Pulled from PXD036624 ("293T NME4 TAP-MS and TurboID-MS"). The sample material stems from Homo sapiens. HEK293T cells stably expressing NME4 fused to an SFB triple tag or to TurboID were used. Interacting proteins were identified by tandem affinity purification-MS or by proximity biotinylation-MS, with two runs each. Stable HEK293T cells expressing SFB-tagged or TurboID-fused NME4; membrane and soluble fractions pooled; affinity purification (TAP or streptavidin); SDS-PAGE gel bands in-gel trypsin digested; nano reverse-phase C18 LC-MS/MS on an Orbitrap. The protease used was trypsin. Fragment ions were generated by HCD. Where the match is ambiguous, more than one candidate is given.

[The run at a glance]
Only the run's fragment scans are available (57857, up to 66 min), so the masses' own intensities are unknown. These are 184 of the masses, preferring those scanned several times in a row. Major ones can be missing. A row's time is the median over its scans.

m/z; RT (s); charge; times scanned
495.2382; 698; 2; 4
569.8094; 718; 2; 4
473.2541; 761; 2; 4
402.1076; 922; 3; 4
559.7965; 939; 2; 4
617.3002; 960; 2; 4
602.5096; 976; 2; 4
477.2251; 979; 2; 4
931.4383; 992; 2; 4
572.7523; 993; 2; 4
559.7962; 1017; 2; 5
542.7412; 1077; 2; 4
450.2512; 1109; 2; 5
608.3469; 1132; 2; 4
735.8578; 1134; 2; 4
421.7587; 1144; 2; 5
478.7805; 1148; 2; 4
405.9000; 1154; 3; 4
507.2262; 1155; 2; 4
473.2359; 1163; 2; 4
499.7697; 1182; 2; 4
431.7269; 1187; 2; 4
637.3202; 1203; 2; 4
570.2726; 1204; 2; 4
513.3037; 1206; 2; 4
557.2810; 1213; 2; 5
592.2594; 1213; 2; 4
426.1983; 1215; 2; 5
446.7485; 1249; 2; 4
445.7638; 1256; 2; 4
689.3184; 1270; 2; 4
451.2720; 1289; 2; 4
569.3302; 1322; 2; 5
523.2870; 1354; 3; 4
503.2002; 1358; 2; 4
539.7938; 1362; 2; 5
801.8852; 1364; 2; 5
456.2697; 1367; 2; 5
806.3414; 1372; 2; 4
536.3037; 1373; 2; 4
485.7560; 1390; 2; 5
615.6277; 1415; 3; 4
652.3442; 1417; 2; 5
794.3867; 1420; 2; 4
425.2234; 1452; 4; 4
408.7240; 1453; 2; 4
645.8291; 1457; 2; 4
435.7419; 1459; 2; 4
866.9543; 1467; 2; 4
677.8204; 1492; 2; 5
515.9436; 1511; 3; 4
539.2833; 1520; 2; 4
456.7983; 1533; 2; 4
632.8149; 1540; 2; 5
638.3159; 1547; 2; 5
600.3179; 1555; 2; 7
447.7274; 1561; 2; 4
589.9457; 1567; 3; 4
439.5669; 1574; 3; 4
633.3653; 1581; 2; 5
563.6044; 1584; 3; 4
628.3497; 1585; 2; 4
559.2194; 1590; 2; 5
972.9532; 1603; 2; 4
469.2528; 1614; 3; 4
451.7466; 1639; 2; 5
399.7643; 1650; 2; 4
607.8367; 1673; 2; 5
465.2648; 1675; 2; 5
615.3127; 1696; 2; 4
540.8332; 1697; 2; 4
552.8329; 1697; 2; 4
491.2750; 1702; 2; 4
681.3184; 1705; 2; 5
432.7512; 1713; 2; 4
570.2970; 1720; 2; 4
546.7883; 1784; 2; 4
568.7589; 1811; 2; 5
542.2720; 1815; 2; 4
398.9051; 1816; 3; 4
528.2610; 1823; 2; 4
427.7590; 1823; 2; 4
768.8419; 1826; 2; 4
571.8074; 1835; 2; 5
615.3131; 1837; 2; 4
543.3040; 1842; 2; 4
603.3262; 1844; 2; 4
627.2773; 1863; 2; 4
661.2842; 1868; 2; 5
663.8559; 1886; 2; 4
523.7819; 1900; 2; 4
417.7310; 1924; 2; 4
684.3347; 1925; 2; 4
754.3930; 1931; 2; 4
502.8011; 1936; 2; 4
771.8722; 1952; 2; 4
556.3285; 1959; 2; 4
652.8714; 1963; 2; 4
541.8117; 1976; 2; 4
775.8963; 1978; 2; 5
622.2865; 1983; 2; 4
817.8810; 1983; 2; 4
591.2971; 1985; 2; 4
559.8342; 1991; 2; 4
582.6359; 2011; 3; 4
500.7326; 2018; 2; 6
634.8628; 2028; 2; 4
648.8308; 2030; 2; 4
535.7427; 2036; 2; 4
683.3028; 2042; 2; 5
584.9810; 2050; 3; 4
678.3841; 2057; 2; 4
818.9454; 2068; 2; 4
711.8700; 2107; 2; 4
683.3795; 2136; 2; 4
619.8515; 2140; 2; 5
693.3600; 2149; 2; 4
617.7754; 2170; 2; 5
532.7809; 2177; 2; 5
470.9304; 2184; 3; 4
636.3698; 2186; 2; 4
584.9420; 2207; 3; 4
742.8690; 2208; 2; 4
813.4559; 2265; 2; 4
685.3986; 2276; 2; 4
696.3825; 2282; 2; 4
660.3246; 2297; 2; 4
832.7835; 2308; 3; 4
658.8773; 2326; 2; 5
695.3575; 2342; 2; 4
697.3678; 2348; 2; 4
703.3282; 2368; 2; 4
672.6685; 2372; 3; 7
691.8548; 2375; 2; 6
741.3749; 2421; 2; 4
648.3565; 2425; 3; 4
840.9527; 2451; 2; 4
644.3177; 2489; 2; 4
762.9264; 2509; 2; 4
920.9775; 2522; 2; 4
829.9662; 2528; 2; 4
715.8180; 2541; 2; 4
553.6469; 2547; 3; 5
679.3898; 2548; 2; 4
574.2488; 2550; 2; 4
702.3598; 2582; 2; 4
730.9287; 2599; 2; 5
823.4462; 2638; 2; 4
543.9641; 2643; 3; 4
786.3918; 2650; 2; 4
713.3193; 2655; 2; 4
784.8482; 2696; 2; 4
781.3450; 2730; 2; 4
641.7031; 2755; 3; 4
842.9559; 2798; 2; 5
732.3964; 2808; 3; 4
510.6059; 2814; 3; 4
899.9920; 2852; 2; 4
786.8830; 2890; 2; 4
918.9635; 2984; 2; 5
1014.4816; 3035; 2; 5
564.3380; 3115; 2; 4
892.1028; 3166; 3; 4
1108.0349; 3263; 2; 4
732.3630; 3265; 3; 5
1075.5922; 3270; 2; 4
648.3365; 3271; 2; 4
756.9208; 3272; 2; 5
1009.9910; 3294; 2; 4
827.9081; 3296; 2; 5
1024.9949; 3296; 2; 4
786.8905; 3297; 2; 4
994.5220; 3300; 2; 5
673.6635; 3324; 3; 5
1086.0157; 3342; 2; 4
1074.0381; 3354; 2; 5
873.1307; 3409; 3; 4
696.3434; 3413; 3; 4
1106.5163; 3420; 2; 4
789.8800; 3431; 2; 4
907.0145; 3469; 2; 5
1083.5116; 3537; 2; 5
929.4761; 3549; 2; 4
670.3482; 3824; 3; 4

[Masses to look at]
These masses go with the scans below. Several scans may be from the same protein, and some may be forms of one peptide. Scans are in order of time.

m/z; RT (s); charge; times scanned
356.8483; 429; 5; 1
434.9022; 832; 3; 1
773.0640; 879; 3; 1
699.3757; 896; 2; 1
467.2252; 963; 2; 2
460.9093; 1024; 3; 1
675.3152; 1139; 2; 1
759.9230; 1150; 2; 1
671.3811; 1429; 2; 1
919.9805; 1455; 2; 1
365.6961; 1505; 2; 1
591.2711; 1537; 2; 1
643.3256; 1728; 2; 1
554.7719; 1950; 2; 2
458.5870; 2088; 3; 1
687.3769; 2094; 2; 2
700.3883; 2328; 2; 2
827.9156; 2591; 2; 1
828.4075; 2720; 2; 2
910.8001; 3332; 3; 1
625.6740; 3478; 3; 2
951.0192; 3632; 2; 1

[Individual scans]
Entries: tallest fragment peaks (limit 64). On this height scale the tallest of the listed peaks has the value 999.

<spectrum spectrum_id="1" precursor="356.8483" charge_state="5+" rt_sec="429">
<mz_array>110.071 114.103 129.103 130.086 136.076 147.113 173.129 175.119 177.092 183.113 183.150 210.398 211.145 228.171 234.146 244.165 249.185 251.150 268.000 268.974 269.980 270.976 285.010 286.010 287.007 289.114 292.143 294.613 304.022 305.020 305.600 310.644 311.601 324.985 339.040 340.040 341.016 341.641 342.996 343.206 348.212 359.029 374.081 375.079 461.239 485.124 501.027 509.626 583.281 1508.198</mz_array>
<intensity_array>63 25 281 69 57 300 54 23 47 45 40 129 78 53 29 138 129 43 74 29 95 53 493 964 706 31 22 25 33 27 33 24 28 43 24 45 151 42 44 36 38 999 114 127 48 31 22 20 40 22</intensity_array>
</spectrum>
Explained peaks: no assignments
First choice: not identified

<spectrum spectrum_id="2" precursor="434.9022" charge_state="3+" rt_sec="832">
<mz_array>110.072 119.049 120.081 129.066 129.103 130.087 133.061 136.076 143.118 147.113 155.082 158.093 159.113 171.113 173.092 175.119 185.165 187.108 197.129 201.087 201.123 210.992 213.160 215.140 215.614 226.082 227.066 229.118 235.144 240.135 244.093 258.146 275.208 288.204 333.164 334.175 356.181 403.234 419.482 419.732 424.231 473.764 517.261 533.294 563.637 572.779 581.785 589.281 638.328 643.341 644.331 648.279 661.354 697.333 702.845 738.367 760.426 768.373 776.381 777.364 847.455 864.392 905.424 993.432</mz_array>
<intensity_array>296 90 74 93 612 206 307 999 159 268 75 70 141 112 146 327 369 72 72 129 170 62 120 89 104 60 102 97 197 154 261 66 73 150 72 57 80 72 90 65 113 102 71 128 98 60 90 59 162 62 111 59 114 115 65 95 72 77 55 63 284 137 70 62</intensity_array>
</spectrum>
Explained peaks:
129.103,y1-H2O
130.087,y1-NH3
147.113,y1
226.082,b2-H2O
227.066,b2-NH3
244.093,b2
258.146,y4-H2O++
275.208,y2
424.231,y7++
473.764,y8++
533.294,y4
643.341,y5-H2O
644.331,y5-NH3
661.354,y5
760.426,y6
847.455,y7
First choice: DQIVSVQEEKK
Certainty: 0.99
Protein: Shootin-1 (SHTN1, A0MZ66)

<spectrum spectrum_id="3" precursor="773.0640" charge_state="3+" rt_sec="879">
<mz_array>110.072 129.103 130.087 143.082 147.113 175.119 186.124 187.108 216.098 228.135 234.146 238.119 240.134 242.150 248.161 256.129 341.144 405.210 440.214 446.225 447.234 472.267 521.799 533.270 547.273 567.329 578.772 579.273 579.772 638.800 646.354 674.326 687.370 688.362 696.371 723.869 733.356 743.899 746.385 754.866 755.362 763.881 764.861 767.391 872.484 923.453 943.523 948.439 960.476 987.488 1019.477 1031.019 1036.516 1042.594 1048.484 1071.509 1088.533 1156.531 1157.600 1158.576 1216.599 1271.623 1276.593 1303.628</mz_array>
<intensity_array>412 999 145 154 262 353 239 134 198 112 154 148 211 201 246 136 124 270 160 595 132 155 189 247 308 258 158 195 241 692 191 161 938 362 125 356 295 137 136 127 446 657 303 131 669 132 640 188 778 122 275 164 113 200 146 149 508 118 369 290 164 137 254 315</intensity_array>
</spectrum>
Explained peaks:
175.119,y1
216.098,a2
242.150,internal AAV
405.210,y3
533.270,y4
646.354,y5
763.881,y14-H2O++
960.476,y8
1071.509,y9-NH3
1088.533,y9
1216.599,y10
1303.628,y11
First choice: ENQELRAAVSQQGEQLQTER at M+3
Certainty: 0.70
Could also be: EN[+0.9840]QELRAAVSQQGEQLQTER at M+2 (0.10); ENQ[+0.9840]ELRAAVSQQGEQLQTER at M+2 (0.05)
A deamidated peptide is hard to tell from a heavier isotope of the unmodified one.
Protein: FYVE and coiled-coil domain-containing protein 1 (FYCO1, Q9BQS8)

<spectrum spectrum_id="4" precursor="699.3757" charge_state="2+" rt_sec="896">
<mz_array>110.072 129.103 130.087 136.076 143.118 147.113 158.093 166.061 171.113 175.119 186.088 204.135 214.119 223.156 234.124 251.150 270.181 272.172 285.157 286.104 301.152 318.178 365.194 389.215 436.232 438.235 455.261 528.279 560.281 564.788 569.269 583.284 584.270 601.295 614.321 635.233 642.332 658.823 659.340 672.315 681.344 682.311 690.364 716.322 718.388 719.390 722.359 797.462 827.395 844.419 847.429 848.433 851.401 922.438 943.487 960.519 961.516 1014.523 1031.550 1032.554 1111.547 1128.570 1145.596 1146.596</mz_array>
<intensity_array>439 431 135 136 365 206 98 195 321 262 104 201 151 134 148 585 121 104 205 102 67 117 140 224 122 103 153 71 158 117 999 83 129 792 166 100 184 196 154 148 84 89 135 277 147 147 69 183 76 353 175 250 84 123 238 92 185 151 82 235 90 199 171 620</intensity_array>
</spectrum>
Explained peaks:
129.103,y1-H2O
130.087,y1-NH3
143.118,a2
147.113,y1
171.113,b2
204.135,y2
270.181,b3
285.157,internal VNA
301.152,y3-NH3
318.178,y3
389.215,y4
438.235,b5-NH3
455.261,b5
564.788,y11++
583.284,y6-H2O
584.270,y6-NH3
601.295,y6
614.321,y12++
690.364,parent-H2O++
716.322,y7
827.395,y8-NH3
844.419,y8
943.487,y9
1014.523,y10
1111.547,y11-NH3
1128.570,y11
First choice: GIVNAVKDPDANGK
Certainty: 0.99
Protein: NADH dehydrogenase [ubiquinone] 1 alpha subcomplex subunit 9, mitochondrial (NDUFA9, Q16795)

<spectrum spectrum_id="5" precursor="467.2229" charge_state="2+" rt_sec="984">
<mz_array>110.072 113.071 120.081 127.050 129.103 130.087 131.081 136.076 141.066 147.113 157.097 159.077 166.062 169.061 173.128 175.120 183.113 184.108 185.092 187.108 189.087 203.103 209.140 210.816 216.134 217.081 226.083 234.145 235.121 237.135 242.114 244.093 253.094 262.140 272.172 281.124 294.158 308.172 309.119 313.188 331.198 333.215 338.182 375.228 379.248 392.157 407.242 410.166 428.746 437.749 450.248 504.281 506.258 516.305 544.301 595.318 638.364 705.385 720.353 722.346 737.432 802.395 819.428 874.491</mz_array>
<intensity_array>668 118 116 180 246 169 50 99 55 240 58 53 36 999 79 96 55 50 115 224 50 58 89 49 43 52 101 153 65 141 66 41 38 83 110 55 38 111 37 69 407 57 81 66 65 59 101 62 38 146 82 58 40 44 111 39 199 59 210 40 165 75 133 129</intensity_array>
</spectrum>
Explained peaks:
113.071,a1
129.103,y1-H2O
130.087,y1-NH3
141.066,b1
147.113,y1
184.108,a2
262.140,y2
281.124,b3-H2O
375.228,y3
410.166,b4-H2O
506.258,y4
722.346,y6
First choice: [+26.0157]-NASEMIDK
Certainty: 0.40
Protein: ATP synthase F(1) complex subunit gamma, mitochondrial (ATP5F1C, P36542), if the peptide is right

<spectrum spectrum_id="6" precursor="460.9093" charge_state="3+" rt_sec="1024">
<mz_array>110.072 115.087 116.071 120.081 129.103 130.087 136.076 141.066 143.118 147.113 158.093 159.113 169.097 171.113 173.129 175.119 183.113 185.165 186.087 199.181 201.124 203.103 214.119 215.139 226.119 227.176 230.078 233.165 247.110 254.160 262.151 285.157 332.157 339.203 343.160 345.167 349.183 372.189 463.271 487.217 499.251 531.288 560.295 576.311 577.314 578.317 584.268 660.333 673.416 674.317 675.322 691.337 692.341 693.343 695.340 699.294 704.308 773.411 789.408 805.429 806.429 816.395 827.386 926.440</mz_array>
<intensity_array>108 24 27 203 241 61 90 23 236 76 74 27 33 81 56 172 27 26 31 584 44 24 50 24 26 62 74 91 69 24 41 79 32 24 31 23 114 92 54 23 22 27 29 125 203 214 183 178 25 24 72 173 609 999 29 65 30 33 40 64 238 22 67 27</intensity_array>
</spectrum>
Explained peaks:
129.103,y1-H2O
130.087,y1-NH3
143.118,a2
147.113,y1
171.113,b2
372.189,y4
487.217,y5
499.251,y10++
584.268,y6
699.294,y7
827.386,y8
First choice: GIVNAVKDPDAN[-17.0265]GK
Certainty: 0.35
Protein: NADH dehydrogenase [ubiquinone] 1 alpha subcomplex subunit 9, mitochondrial (NDUFA9, Q16795), if the peptide is right

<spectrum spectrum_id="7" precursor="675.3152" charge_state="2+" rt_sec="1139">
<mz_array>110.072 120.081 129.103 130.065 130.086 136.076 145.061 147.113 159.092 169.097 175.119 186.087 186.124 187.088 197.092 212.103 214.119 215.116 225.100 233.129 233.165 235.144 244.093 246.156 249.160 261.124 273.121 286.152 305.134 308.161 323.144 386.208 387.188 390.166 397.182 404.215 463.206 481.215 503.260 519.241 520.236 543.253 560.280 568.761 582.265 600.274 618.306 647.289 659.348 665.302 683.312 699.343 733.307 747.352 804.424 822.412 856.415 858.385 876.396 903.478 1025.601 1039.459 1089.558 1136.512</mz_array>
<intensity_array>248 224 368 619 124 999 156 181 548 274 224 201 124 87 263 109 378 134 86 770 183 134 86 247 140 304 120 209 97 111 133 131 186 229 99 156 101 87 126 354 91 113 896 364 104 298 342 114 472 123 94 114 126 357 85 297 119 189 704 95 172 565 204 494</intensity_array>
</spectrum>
Explained peaks:
129.103,y1-H2O
130.086,y1-NH3
136.076,immonium Y
147.113,y1
186.124,a2
197.092,b2-NH3
214.119,b2
386.208,y3-H2O
387.188,y3-NH3
390.166,internal PYE
404.215,y3
519.241,y4
520.236,y8++
568.761,y9++
618.306,y5
733.307,internal PYEEVD
747.352,y6
858.385,y7-H2O
876.396,y7
1039.459,y8
1136.512,y9
First choice: VNPYEEVDQEK
Certainty: 0.99
Protein: Mitochondrial genome maintenance exonuclease 1 (MGME1, Q9BQP7)

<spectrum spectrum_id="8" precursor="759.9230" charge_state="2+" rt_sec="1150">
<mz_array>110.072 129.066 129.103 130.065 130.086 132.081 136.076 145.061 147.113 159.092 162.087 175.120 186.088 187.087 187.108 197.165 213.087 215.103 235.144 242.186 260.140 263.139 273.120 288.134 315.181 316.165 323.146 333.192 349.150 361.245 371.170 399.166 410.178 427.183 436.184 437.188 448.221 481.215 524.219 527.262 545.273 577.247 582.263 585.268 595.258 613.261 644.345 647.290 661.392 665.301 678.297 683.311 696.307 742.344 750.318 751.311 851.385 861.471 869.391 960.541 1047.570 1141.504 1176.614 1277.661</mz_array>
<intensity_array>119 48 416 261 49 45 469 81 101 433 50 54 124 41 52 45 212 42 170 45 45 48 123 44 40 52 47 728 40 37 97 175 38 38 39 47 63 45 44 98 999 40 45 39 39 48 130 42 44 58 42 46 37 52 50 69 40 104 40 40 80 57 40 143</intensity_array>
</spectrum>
Explained peaks:
129.103,y1-H2O
130.086,y1-NH3
147.113,y1
242.186,b2
361.245,y3
661.392,y6
861.471,y8
960.541,y9
1047.570,y10
1176.614,y11
1277.661,y12
First choice: KITESVAETAQTIK
Certainty: 0.90
Protein: Synapse-associated protein 1 (SYAP1, Q96A49)

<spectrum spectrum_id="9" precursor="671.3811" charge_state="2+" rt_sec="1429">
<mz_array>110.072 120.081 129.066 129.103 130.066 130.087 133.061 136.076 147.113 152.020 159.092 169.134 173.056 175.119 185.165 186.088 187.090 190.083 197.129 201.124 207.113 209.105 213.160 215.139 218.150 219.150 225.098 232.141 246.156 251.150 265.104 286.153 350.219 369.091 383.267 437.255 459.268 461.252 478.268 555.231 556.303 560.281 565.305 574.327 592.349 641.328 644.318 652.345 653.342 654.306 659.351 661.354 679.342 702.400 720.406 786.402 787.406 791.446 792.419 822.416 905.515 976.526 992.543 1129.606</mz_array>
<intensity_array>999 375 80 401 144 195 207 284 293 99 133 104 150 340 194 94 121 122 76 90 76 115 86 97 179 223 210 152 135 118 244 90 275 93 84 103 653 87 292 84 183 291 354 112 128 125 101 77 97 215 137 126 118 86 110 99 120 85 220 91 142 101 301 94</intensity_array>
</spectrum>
Explained peaks:
110.072,immonium H
129.103,y1-H2O
130.087,y1-NH3
136.076,immonium Y
147.113,y1
185.165,a2
201.124,y2-NH3
213.160,b2
218.150,y2
350.219,b3
437.255,b4
478.268,y4
556.303,y10-H2O++
565.305,y5
679.342,y6
792.419,y7
905.515,y8
992.543,y9
1129.606,y10
First choice: VIHSILNSPYAK
Certainty: 0.99
Protein: Tubulin gamma-2 chain (TUBG2, Q9NRH3) (or a close relative)

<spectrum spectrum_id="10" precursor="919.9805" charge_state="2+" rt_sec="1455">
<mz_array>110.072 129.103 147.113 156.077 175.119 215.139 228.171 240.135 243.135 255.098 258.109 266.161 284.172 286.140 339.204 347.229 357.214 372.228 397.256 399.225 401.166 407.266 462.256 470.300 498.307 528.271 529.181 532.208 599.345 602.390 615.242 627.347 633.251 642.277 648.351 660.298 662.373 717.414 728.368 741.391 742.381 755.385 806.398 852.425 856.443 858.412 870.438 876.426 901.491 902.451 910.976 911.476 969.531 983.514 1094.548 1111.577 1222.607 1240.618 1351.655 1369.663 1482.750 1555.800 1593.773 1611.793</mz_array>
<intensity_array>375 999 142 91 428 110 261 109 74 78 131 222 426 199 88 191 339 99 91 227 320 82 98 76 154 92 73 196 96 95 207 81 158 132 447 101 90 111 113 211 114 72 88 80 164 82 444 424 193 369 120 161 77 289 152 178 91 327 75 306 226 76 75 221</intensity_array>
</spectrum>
Explained peaks:
110.072,immonium H
129.103,y1-H2O
147.113,y1
215.139,internal TL
228.171,b2
243.135,internal EL
258.109,internal EQ
266.161,y2-H2O
284.172,y2
339.204,b3-H2O
357.214,b3
397.256,y3
470.300,b4
498.307,y4
599.345,b5
627.347,y5
741.391,y6
806.398,y13++
852.425,y7-H2O
856.443,b7
870.438,y7
910.976,parent-H2O++
911.476,parent-NH3++
969.531,b8
983.514,y8
1094.548,y9-NH3
1111.577,y9
1222.607,y10-H2O
1240.618,y10
1351.655,y11-H2O
1369.663,y11
1482.750,y12
1555.800,b13
1593.773,y13-H2O
1611.793,y13
First choice: VKELEEQLENETLHK
Certainty: 0.99
Protein: Shootin-1 (SHTN1, A0MZ66)

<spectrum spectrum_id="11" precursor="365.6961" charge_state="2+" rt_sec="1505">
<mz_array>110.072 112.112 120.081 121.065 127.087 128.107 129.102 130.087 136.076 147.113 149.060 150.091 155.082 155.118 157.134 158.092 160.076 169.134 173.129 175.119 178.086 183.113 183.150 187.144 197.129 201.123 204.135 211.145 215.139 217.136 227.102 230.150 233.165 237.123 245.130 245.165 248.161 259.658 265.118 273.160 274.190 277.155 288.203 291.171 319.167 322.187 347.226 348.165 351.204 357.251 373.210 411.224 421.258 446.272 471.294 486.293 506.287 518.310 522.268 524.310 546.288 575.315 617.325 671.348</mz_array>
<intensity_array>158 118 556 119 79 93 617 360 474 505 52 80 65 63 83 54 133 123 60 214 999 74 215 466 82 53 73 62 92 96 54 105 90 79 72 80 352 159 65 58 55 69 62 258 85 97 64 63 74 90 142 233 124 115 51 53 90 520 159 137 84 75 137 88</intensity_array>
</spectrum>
Explained peaks: no assignments
First choice: unknown

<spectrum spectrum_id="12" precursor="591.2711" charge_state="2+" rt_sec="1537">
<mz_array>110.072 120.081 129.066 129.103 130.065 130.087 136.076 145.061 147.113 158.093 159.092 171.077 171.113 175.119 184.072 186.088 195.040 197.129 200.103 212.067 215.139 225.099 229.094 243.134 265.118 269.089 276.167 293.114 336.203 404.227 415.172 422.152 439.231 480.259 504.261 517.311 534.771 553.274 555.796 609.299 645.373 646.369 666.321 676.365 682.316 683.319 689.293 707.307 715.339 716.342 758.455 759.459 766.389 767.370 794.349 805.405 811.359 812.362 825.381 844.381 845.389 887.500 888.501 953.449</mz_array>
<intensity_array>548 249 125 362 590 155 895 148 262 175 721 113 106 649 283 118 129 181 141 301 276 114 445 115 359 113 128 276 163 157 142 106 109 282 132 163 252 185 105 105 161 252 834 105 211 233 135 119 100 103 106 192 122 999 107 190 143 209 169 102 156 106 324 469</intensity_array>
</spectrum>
Explained peaks:
120.081,immonium F
158.093,y1-NH3
159.092,immonium W
175.119,y1
212.067,b2-NH3
229.094,b2
415.172,b3
480.259,y4
609.299,y5
666.321,y6
767.370,y7
953.449,y8
First choice: NNWTGEFSAR
Certainty: 0.99
Protein: BRISC and BRCA1-A complex member 2 (BABAM2, Q9NXR7)
Probably mixed in: VVHSYEELEENYTR/3 at m/z 589.95, with y2 276.167, b3 336.203, y3 439.231, y4 553.274, y5 682.316, b6 715.339, y6 811.359, b7 844.381

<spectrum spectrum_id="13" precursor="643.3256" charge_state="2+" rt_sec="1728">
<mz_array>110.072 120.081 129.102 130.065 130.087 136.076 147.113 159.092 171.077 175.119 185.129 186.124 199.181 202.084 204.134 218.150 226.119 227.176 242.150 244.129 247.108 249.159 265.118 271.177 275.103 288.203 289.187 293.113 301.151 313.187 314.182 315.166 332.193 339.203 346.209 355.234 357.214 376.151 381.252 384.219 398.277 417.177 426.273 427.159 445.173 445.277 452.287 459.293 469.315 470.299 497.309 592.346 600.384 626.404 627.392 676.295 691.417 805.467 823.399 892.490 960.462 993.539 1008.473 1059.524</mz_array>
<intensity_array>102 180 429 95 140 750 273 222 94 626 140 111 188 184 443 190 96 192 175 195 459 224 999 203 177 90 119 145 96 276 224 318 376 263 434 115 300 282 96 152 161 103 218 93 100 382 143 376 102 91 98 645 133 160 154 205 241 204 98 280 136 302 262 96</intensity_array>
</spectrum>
Explained peaks:
120.081,immonium F
129.102,y1-H2O
130.087,y1-NH3
136.076,immonium Y
147.113,y1
186.124,y2-H2O
202.084,internal SN
204.134,y2
242.150,internal LQ
265.118,a2
275.103,b2-H2O
293.113,b2
301.151,internal SNV
314.182,y3-H2O
315.166,y3-NH3
332.193,y3
346.209,y6++
376.151,b3-H2O
445.277,y4
592.346,y5
676.295,b6-H2O
691.417,y6
892.490,y8
993.539,y9
First choice: EYTSNVFLQGK
Certainty: 0.99
Protein: Mitochondrial genome maintenance exonuclease 1 (MGME1, Q9BQP7)

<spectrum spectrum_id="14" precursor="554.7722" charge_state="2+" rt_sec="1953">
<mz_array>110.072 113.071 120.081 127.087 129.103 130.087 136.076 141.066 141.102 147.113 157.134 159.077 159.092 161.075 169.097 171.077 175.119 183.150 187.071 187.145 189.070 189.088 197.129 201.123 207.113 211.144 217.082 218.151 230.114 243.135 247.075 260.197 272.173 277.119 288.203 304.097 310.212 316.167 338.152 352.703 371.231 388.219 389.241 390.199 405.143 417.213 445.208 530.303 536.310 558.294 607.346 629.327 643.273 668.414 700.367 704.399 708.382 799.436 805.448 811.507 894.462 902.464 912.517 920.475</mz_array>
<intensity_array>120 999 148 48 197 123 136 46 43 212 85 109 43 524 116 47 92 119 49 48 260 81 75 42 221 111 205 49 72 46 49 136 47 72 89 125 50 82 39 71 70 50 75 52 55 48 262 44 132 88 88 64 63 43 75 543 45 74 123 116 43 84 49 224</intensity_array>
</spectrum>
Explained peaks:
120.081,immonium F
129.103,y1-H2O
130.087,y1-NH3
147.113,y1
161.075,a2
189.070,b2
260.197,y2
304.097,b3
316.167,internal PAF
352.703,y6++
371.231,y3-H2O
389.241,y3
405.143,b4
417.213,internal TPAF
445.208,internal PAFE
536.310,y4
558.294,internal PAFEL
607.346,y5
704.399,y6
805.448,y7
902.464,y8-H2O
920.475,y8
First choice: GMDTPAFELK
Certainty: 0.99
Protein: Histidine--tRNA ligase, mitochondrial (HARS2, P49590)

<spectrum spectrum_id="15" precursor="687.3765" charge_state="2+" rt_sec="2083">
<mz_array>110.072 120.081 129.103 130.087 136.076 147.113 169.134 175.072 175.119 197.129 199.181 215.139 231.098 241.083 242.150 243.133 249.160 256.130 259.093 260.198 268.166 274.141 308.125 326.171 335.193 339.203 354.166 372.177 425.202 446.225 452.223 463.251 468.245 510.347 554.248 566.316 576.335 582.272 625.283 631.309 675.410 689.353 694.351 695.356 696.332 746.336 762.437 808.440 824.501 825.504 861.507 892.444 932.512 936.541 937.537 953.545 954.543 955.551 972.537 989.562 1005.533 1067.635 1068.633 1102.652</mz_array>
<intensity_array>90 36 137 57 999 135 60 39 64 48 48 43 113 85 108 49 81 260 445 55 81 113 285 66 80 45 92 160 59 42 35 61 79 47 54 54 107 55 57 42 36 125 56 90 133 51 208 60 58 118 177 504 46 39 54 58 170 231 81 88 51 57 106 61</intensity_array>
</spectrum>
Explained peaks:
110.072,immonium H
129.103,y1-H2O
130.087,y1-NH3
136.076,immonium Y
147.113,y1
260.198,y2
308.125,b3
452.223,internal SVQH
510.347,y4
824.501,y7
953.545,y8
First choice: SGYIESVQHILK
Certainty: 0.99
Protein: Mitochondrial genome maintenance exonuclease 1 (MGME1, Q9BQP7)

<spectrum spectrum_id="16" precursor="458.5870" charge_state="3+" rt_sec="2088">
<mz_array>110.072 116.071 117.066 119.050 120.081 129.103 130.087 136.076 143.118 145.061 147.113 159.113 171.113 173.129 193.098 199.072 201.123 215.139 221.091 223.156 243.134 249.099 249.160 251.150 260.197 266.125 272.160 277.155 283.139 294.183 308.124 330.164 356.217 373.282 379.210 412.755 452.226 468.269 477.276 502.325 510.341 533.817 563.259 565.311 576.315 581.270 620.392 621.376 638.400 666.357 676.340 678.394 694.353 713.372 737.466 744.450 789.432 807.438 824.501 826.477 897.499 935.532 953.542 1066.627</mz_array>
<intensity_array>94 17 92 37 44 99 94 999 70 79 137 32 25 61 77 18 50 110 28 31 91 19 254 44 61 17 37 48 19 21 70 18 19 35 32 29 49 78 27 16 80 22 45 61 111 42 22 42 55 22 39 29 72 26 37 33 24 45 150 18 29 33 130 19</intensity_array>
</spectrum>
Same neutral mass as scan 15, in a different charge state and at about the same time. The peaks in common include scan 15's b3, y1, y2, y4, y7 and y8.
Explained peaks:
110.072,immonium H
117.066,a2
129.103,y1-H2O
130.087,y1-NH3
136.076,immonium Y
145.061,b2
147.113,y1
193.098,internal GY-CO
215.139,internal IE-CO
221.091,internal GY
223.156,internal HI-CO
243.134,internal IE
249.160,internal YI-CO
251.150,internal HI
260.197,y2
266.125,internal QH
277.155,internal YI
308.124,b3
330.164,internal IES
373.282,y3
379.210,internal QHI
412.755,y7++
452.226,internal SVQH
468.269,y8-H2O++
477.276,y8++
510.341,y4
533.817,y9++
621.376,y5-NH3
638.400,y5
737.466,y6
824.501,y7
935.532,y8-H2O
953.542,y8
1066.627,y9
First choice: SGYIESVQHILK
Certainty: 0.99
Protein: Mitochondrial genome maintenance exonuclease 1 (MGME1, Q9BQP7)

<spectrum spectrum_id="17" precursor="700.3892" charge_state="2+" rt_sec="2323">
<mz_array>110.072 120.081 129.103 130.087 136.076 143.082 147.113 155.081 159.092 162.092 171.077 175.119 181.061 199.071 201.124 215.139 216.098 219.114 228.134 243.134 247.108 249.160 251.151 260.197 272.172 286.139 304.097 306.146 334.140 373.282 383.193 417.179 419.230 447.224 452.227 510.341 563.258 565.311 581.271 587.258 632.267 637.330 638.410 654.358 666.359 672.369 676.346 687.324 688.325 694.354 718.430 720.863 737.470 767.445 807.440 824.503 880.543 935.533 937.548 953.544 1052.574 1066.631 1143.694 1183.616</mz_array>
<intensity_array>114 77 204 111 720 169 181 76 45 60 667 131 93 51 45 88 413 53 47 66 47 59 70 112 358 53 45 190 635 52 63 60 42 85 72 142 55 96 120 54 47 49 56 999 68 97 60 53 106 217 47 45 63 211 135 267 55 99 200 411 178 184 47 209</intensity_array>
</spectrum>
Compared with scan 16, the neutral mass is about 26.02 Da heavier. Shared peaks include that scan's y1, y2, y3, y4, y6, y7, y8 and y9. Moved by the same mass: that scan's b3 to 334.140.
Explained peaks:
110.072,immonium H
129.103,y1-H2O
130.087,y1-NH3
136.076,immonium Y
143.082,a2
147.113,y1
171.077,b2
215.139,internal IE-CO
228.134,internal VQ
243.134,internal IE
251.151,internal HI
260.197,y2
306.146,a3
334.140,b3
373.282,y3
419.230,a4
447.224,b4
452.227,internal SVQH
510.341,y4
737.470,y6
824.503,y7
935.533,y8-H2O
953.544,y8
1066.631,y9
First choice: [+26.0157]-SGYIESVQHILK
Certainty: 0.80
Protein: Mitochondrial genome maintenance exonuclease 1 (MGME1, Q9BQP7), if the peptide is right

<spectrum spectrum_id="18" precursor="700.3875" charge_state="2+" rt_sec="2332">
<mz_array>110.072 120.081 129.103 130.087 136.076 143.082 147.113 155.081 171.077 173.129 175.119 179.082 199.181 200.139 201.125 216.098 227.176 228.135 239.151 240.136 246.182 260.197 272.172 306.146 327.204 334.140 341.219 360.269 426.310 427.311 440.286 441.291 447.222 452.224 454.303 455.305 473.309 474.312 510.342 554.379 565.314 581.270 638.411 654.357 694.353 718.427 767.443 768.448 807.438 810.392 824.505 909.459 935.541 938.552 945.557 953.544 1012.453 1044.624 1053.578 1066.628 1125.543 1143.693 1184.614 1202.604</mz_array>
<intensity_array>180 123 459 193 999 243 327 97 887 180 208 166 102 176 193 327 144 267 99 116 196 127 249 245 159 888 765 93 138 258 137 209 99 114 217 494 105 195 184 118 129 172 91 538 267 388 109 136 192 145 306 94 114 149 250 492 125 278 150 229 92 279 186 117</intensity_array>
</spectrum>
Relative to scan 16, this peptide measures about 26.02 Da heavier. Shared peaks include that scan's y1, y2, y4, y7, y8 and y9. Moved by the same mass: scan 16's b2 to 171.077, b3 to 334.140.
Explained peaks:
110.072,immonium H
129.103,y1-H2O
130.087,y1-NH3
136.076,immonium Y
143.082,a2
147.113,y1
171.077,b2
260.197,y2
306.146,a3
334.140,b3
447.222,b4
452.224,internal SVQH
510.342,y4
824.505,y7
935.541,y8-H2O
953.544,y8
1066.628,y9
First choice: [+26.0157]-SGYIESVQHILK
Certainty: 0.75
Protein: Mitochondrial genome maintenance exonuclease 1 (MGME1, Q9BQP7), if the peptide is right

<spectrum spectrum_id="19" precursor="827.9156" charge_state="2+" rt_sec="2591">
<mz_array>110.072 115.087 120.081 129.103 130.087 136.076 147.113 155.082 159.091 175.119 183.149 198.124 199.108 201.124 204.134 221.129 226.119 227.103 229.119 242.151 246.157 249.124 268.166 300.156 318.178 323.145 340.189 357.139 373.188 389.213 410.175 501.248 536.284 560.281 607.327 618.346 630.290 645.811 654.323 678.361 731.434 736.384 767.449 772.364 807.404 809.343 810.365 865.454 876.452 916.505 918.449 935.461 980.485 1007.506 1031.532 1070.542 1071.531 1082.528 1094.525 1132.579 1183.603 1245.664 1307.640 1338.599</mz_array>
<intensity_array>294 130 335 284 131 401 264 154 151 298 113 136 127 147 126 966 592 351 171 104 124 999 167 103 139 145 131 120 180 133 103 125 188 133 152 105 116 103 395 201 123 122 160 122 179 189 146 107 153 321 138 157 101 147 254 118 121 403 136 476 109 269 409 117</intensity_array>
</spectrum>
Explained peaks:
120.081,immonium F
129.103,y1-H2O
130.087,y1-NH3
147.113,y1
204.134,y2
221.129,a2
249.124,b2
318.178,y3
373.188,internal PQF
389.213,y4
501.248,internal PQFQ
536.284,y5
607.327,y6
630.290,internal PQFQE
645.811,y12-NH3++
654.323,y12++
678.361,y7
807.404,y8
935.461,y9
1082.528,y10
1307.640,y12
First choice: TFVPQFQEAAFANGK
Certainty: 0.99
Protein: BRISC and BRCA1-A complex member 2 (BABAM2, Q9NXR7)

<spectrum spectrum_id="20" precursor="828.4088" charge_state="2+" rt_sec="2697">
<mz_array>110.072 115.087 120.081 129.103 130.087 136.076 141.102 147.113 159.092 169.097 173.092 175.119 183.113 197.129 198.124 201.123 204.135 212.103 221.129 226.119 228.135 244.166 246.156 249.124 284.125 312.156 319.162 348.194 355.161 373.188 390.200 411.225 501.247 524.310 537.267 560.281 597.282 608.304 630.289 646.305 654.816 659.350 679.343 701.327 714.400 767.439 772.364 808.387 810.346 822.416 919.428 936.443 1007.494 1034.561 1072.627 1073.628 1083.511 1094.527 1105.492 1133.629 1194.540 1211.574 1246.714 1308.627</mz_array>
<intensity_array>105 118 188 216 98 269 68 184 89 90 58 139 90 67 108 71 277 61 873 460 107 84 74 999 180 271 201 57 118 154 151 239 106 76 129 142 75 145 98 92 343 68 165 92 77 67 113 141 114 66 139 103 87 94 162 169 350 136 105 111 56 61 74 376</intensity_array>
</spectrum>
Relative to scan 19, the neutral mass is about 0.99 Da heavier. Shared peaks include scan 19's b2, y1 and y2. Moved by the same mass: that scan's y3 to 319.162, y4 to 390.200, y5 to 537.267, y6 to 608.304, y7 to 679.343.
Explained peaks:
120.081,immonium F
129.103,y1-H2O
130.087,y1-NH3
147.113,y1
197.129,internal VP
198.124,internal PQ-CO
204.135,y2
221.129,a2
226.119,internal PQ
249.124,b2
319.162,y3
348.194,b3
373.188,internal PQF
390.200,y4
501.247,internal PQFQ
537.267,y5
597.282,y11-H2O++
608.304,y6
630.289,internal PQFQE
646.305,y12-NH3++
654.816,y12++
679.343,y7
701.327,internal PQFQEA
808.387,y8
936.443,y9
1083.511,y10
1194.540,y11-NH3
1211.574,y11
1308.627,y12
First choice: TFVPQFQEAAFAN[+0.9840]GK
Certainty: 0.99
Protein: BRISC and BRCA1-A complex member 2 (BABAM2, Q9NXR7)

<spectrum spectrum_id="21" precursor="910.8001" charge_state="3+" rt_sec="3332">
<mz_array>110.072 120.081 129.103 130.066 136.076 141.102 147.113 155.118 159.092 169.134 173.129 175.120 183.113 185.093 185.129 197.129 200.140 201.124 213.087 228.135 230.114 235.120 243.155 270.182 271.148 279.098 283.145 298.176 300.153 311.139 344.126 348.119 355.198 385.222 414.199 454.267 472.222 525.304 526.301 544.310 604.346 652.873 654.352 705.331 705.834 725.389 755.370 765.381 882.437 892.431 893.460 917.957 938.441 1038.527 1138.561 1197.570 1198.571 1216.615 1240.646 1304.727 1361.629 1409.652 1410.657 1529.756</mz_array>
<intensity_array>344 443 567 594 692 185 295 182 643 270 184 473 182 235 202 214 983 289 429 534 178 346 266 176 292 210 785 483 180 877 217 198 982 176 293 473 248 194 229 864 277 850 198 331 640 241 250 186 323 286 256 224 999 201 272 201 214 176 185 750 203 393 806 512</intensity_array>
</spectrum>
Explained peaks: no assignments
First choice: no peptide assigned

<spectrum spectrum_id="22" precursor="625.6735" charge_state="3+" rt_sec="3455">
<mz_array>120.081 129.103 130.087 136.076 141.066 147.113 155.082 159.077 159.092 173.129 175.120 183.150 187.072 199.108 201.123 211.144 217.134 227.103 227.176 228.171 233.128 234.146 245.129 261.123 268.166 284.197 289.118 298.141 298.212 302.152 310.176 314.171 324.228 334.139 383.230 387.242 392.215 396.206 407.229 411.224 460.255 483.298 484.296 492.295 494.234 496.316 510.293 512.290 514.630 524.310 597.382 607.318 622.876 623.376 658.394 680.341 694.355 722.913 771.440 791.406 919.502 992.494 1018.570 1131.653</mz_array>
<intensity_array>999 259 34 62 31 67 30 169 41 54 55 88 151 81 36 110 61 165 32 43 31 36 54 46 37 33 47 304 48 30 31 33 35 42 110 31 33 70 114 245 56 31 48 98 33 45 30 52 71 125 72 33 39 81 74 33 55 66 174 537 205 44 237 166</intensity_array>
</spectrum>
Explained peaks:
120.081,immonium F
159.077,a2
175.120,y1
187.072,b2
199.108,internal PE-CO
217.134,internal FP-CO
227.103,internal PE
227.176,internal II
228.171,internal VK
245.129,internal FP
298.141,internal PEA
298.212,internal AII
314.171,internal EAI
334.139,b3
396.206,y7++
411.224,internal PEAI
460.255,y8++
492.295,y4
514.630,y14+++
524.310,internal PEAII
607.318,y5
622.876,y11++
623.376,internal PEAIIV
658.394,y12++
694.355,y6
722.913,y13++
771.440,y14++
791.406,y7
919.502,y8
1018.570,y9
1131.653,y10
First choice: DAFPEAIIVKPSDIFGR
Certainty: 0.99
Protein: NADH dehydrogenase [ubiquinone] 1 alpha subcomplex subunit 9, mitochondrial (NDUFA9, Q16795)

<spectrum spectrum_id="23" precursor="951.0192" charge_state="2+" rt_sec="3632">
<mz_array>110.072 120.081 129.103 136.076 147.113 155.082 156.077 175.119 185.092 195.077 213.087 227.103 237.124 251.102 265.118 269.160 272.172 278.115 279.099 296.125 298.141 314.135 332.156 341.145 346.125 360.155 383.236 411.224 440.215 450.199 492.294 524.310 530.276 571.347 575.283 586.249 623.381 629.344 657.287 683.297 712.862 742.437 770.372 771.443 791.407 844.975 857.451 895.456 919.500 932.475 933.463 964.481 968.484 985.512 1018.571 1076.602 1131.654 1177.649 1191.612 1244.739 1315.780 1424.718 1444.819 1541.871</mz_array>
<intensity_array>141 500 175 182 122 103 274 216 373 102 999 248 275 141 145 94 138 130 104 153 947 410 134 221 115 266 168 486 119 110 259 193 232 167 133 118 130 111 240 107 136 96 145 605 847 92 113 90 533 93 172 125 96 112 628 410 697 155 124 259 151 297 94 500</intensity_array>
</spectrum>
Relative to scan 22, the neutral mass is about 26.03 Da heavier. Shared peaks include scan 22's y1, y4, y7, y8, y9, y10 and y14++. Shifted by that mass: that scan's b3 to 360.155.
Explained peaks:
120.081,immonium F
175.119,y1
185.092,a2
195.077,b2-H2O
213.087,b2
227.103,internal PE
298.141,internal PEA
360.155,b3
411.224,internal PEAI
492.294,y4
524.310,internal PEAII
586.249,b5
623.381,internal PEAIIV
657.287,b6
770.372,b7
771.443,y14++
791.407,y7
844.975,y15++
919.500,y8
1018.571,y9
1131.654,y10
1244.739,y11
1315.780,y12
1444.819,y13
1541.871,y14
First choice: [+26.0157]-DAFPEAIIVKPSDIFGR
Certainty: 0.80
Protein: NADH dehydrogenase [ubiquinone] 1 alpha subcomplex subunit 9, mitochondrial (NDUFA9, Q16795), if the peptide is right

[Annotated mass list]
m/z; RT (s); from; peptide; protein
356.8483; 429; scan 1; unknown; -
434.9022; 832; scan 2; DQIVSVQEEKK; SHTN1
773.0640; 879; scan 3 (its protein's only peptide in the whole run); ENQELRAAVSQQGEQLQTER at M+3 (uncertain); FYCO1 (rests on one peptide)
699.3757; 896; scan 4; GIVNAVKDPDANGK; NDUFA9
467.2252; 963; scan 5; [+26.0157]-NASEMIDK (only a guess); ATP5F1C, if the peptide is right
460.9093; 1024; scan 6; GIVNAVKDPDAN[-17.0265]GK (only a guess); NDUFA9, if the peptide is right
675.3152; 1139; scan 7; VNPYEEVDQEK; MGME1
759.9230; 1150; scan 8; KITESVAETAQTIK; SYAP1
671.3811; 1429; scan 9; VIHSILNSPYAK; TUBG2 (or a close relative)
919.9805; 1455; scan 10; VKELEEQLENETLHK; SHTN1
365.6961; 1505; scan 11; unknown; -
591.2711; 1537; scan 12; NNWTGEFSAR; BABAM2
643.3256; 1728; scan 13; EYTSNVFLQGK; MGME1
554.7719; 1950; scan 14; GMDTPAFELK; HARS2
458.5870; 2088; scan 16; SGYIESVQHILK; MGME1
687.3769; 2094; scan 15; SGYIESVQHILK; MGME1
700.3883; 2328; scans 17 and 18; [+26.0157]-SGYIESVQHILK (uncertain); MGME1, if the peptide is right
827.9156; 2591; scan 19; TFVPQFQEAAFANGK; BABAM2
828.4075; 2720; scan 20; TFVPQFQEAAFAN[+0.9840]GK; BABAM2
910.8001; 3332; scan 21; unknown; -
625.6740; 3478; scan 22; DAFPEAIIVKPSDIFGR; NDUFA9
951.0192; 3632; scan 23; [+26.0157]-DAFPEAIIVKPSDIFGR (uncertain); NDUFA9, if the peptide is right

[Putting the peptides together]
- Scans 2 and 10: 2 peptides of Shootin-1 (SHTN1, A0MZ66). These scans cover residues 149-159 and 287-301 of its 631 residues.
- Scans 4 and 22: 2 peptides of NADH dehydrogenase [ubiquinone] 1 alpha subcomplex subunit 9, mitochondrial (NDUFA9, Q16795). These scans cover residues 193-209 and 248-261 of its 377 residues. Scans 6 and 23 may belong here too.
- Scans 7, 13, 15 and 16: 3 peptides of Mitochondrial genome maintenance exonuclease 1 (MGME1, Q9BQP7). These scans cover residues 41-51, 167-177 and 203-214 of its 344 residues. Scans 17 and 18 may belong here too.
- Scans 12, 19 and 20: 2 peptides of BRISC and BRCA1-A complex member 2 (BABAM2, Q9NXR7). These scans cover residues 163-172 and 368-382 of its 383 residues.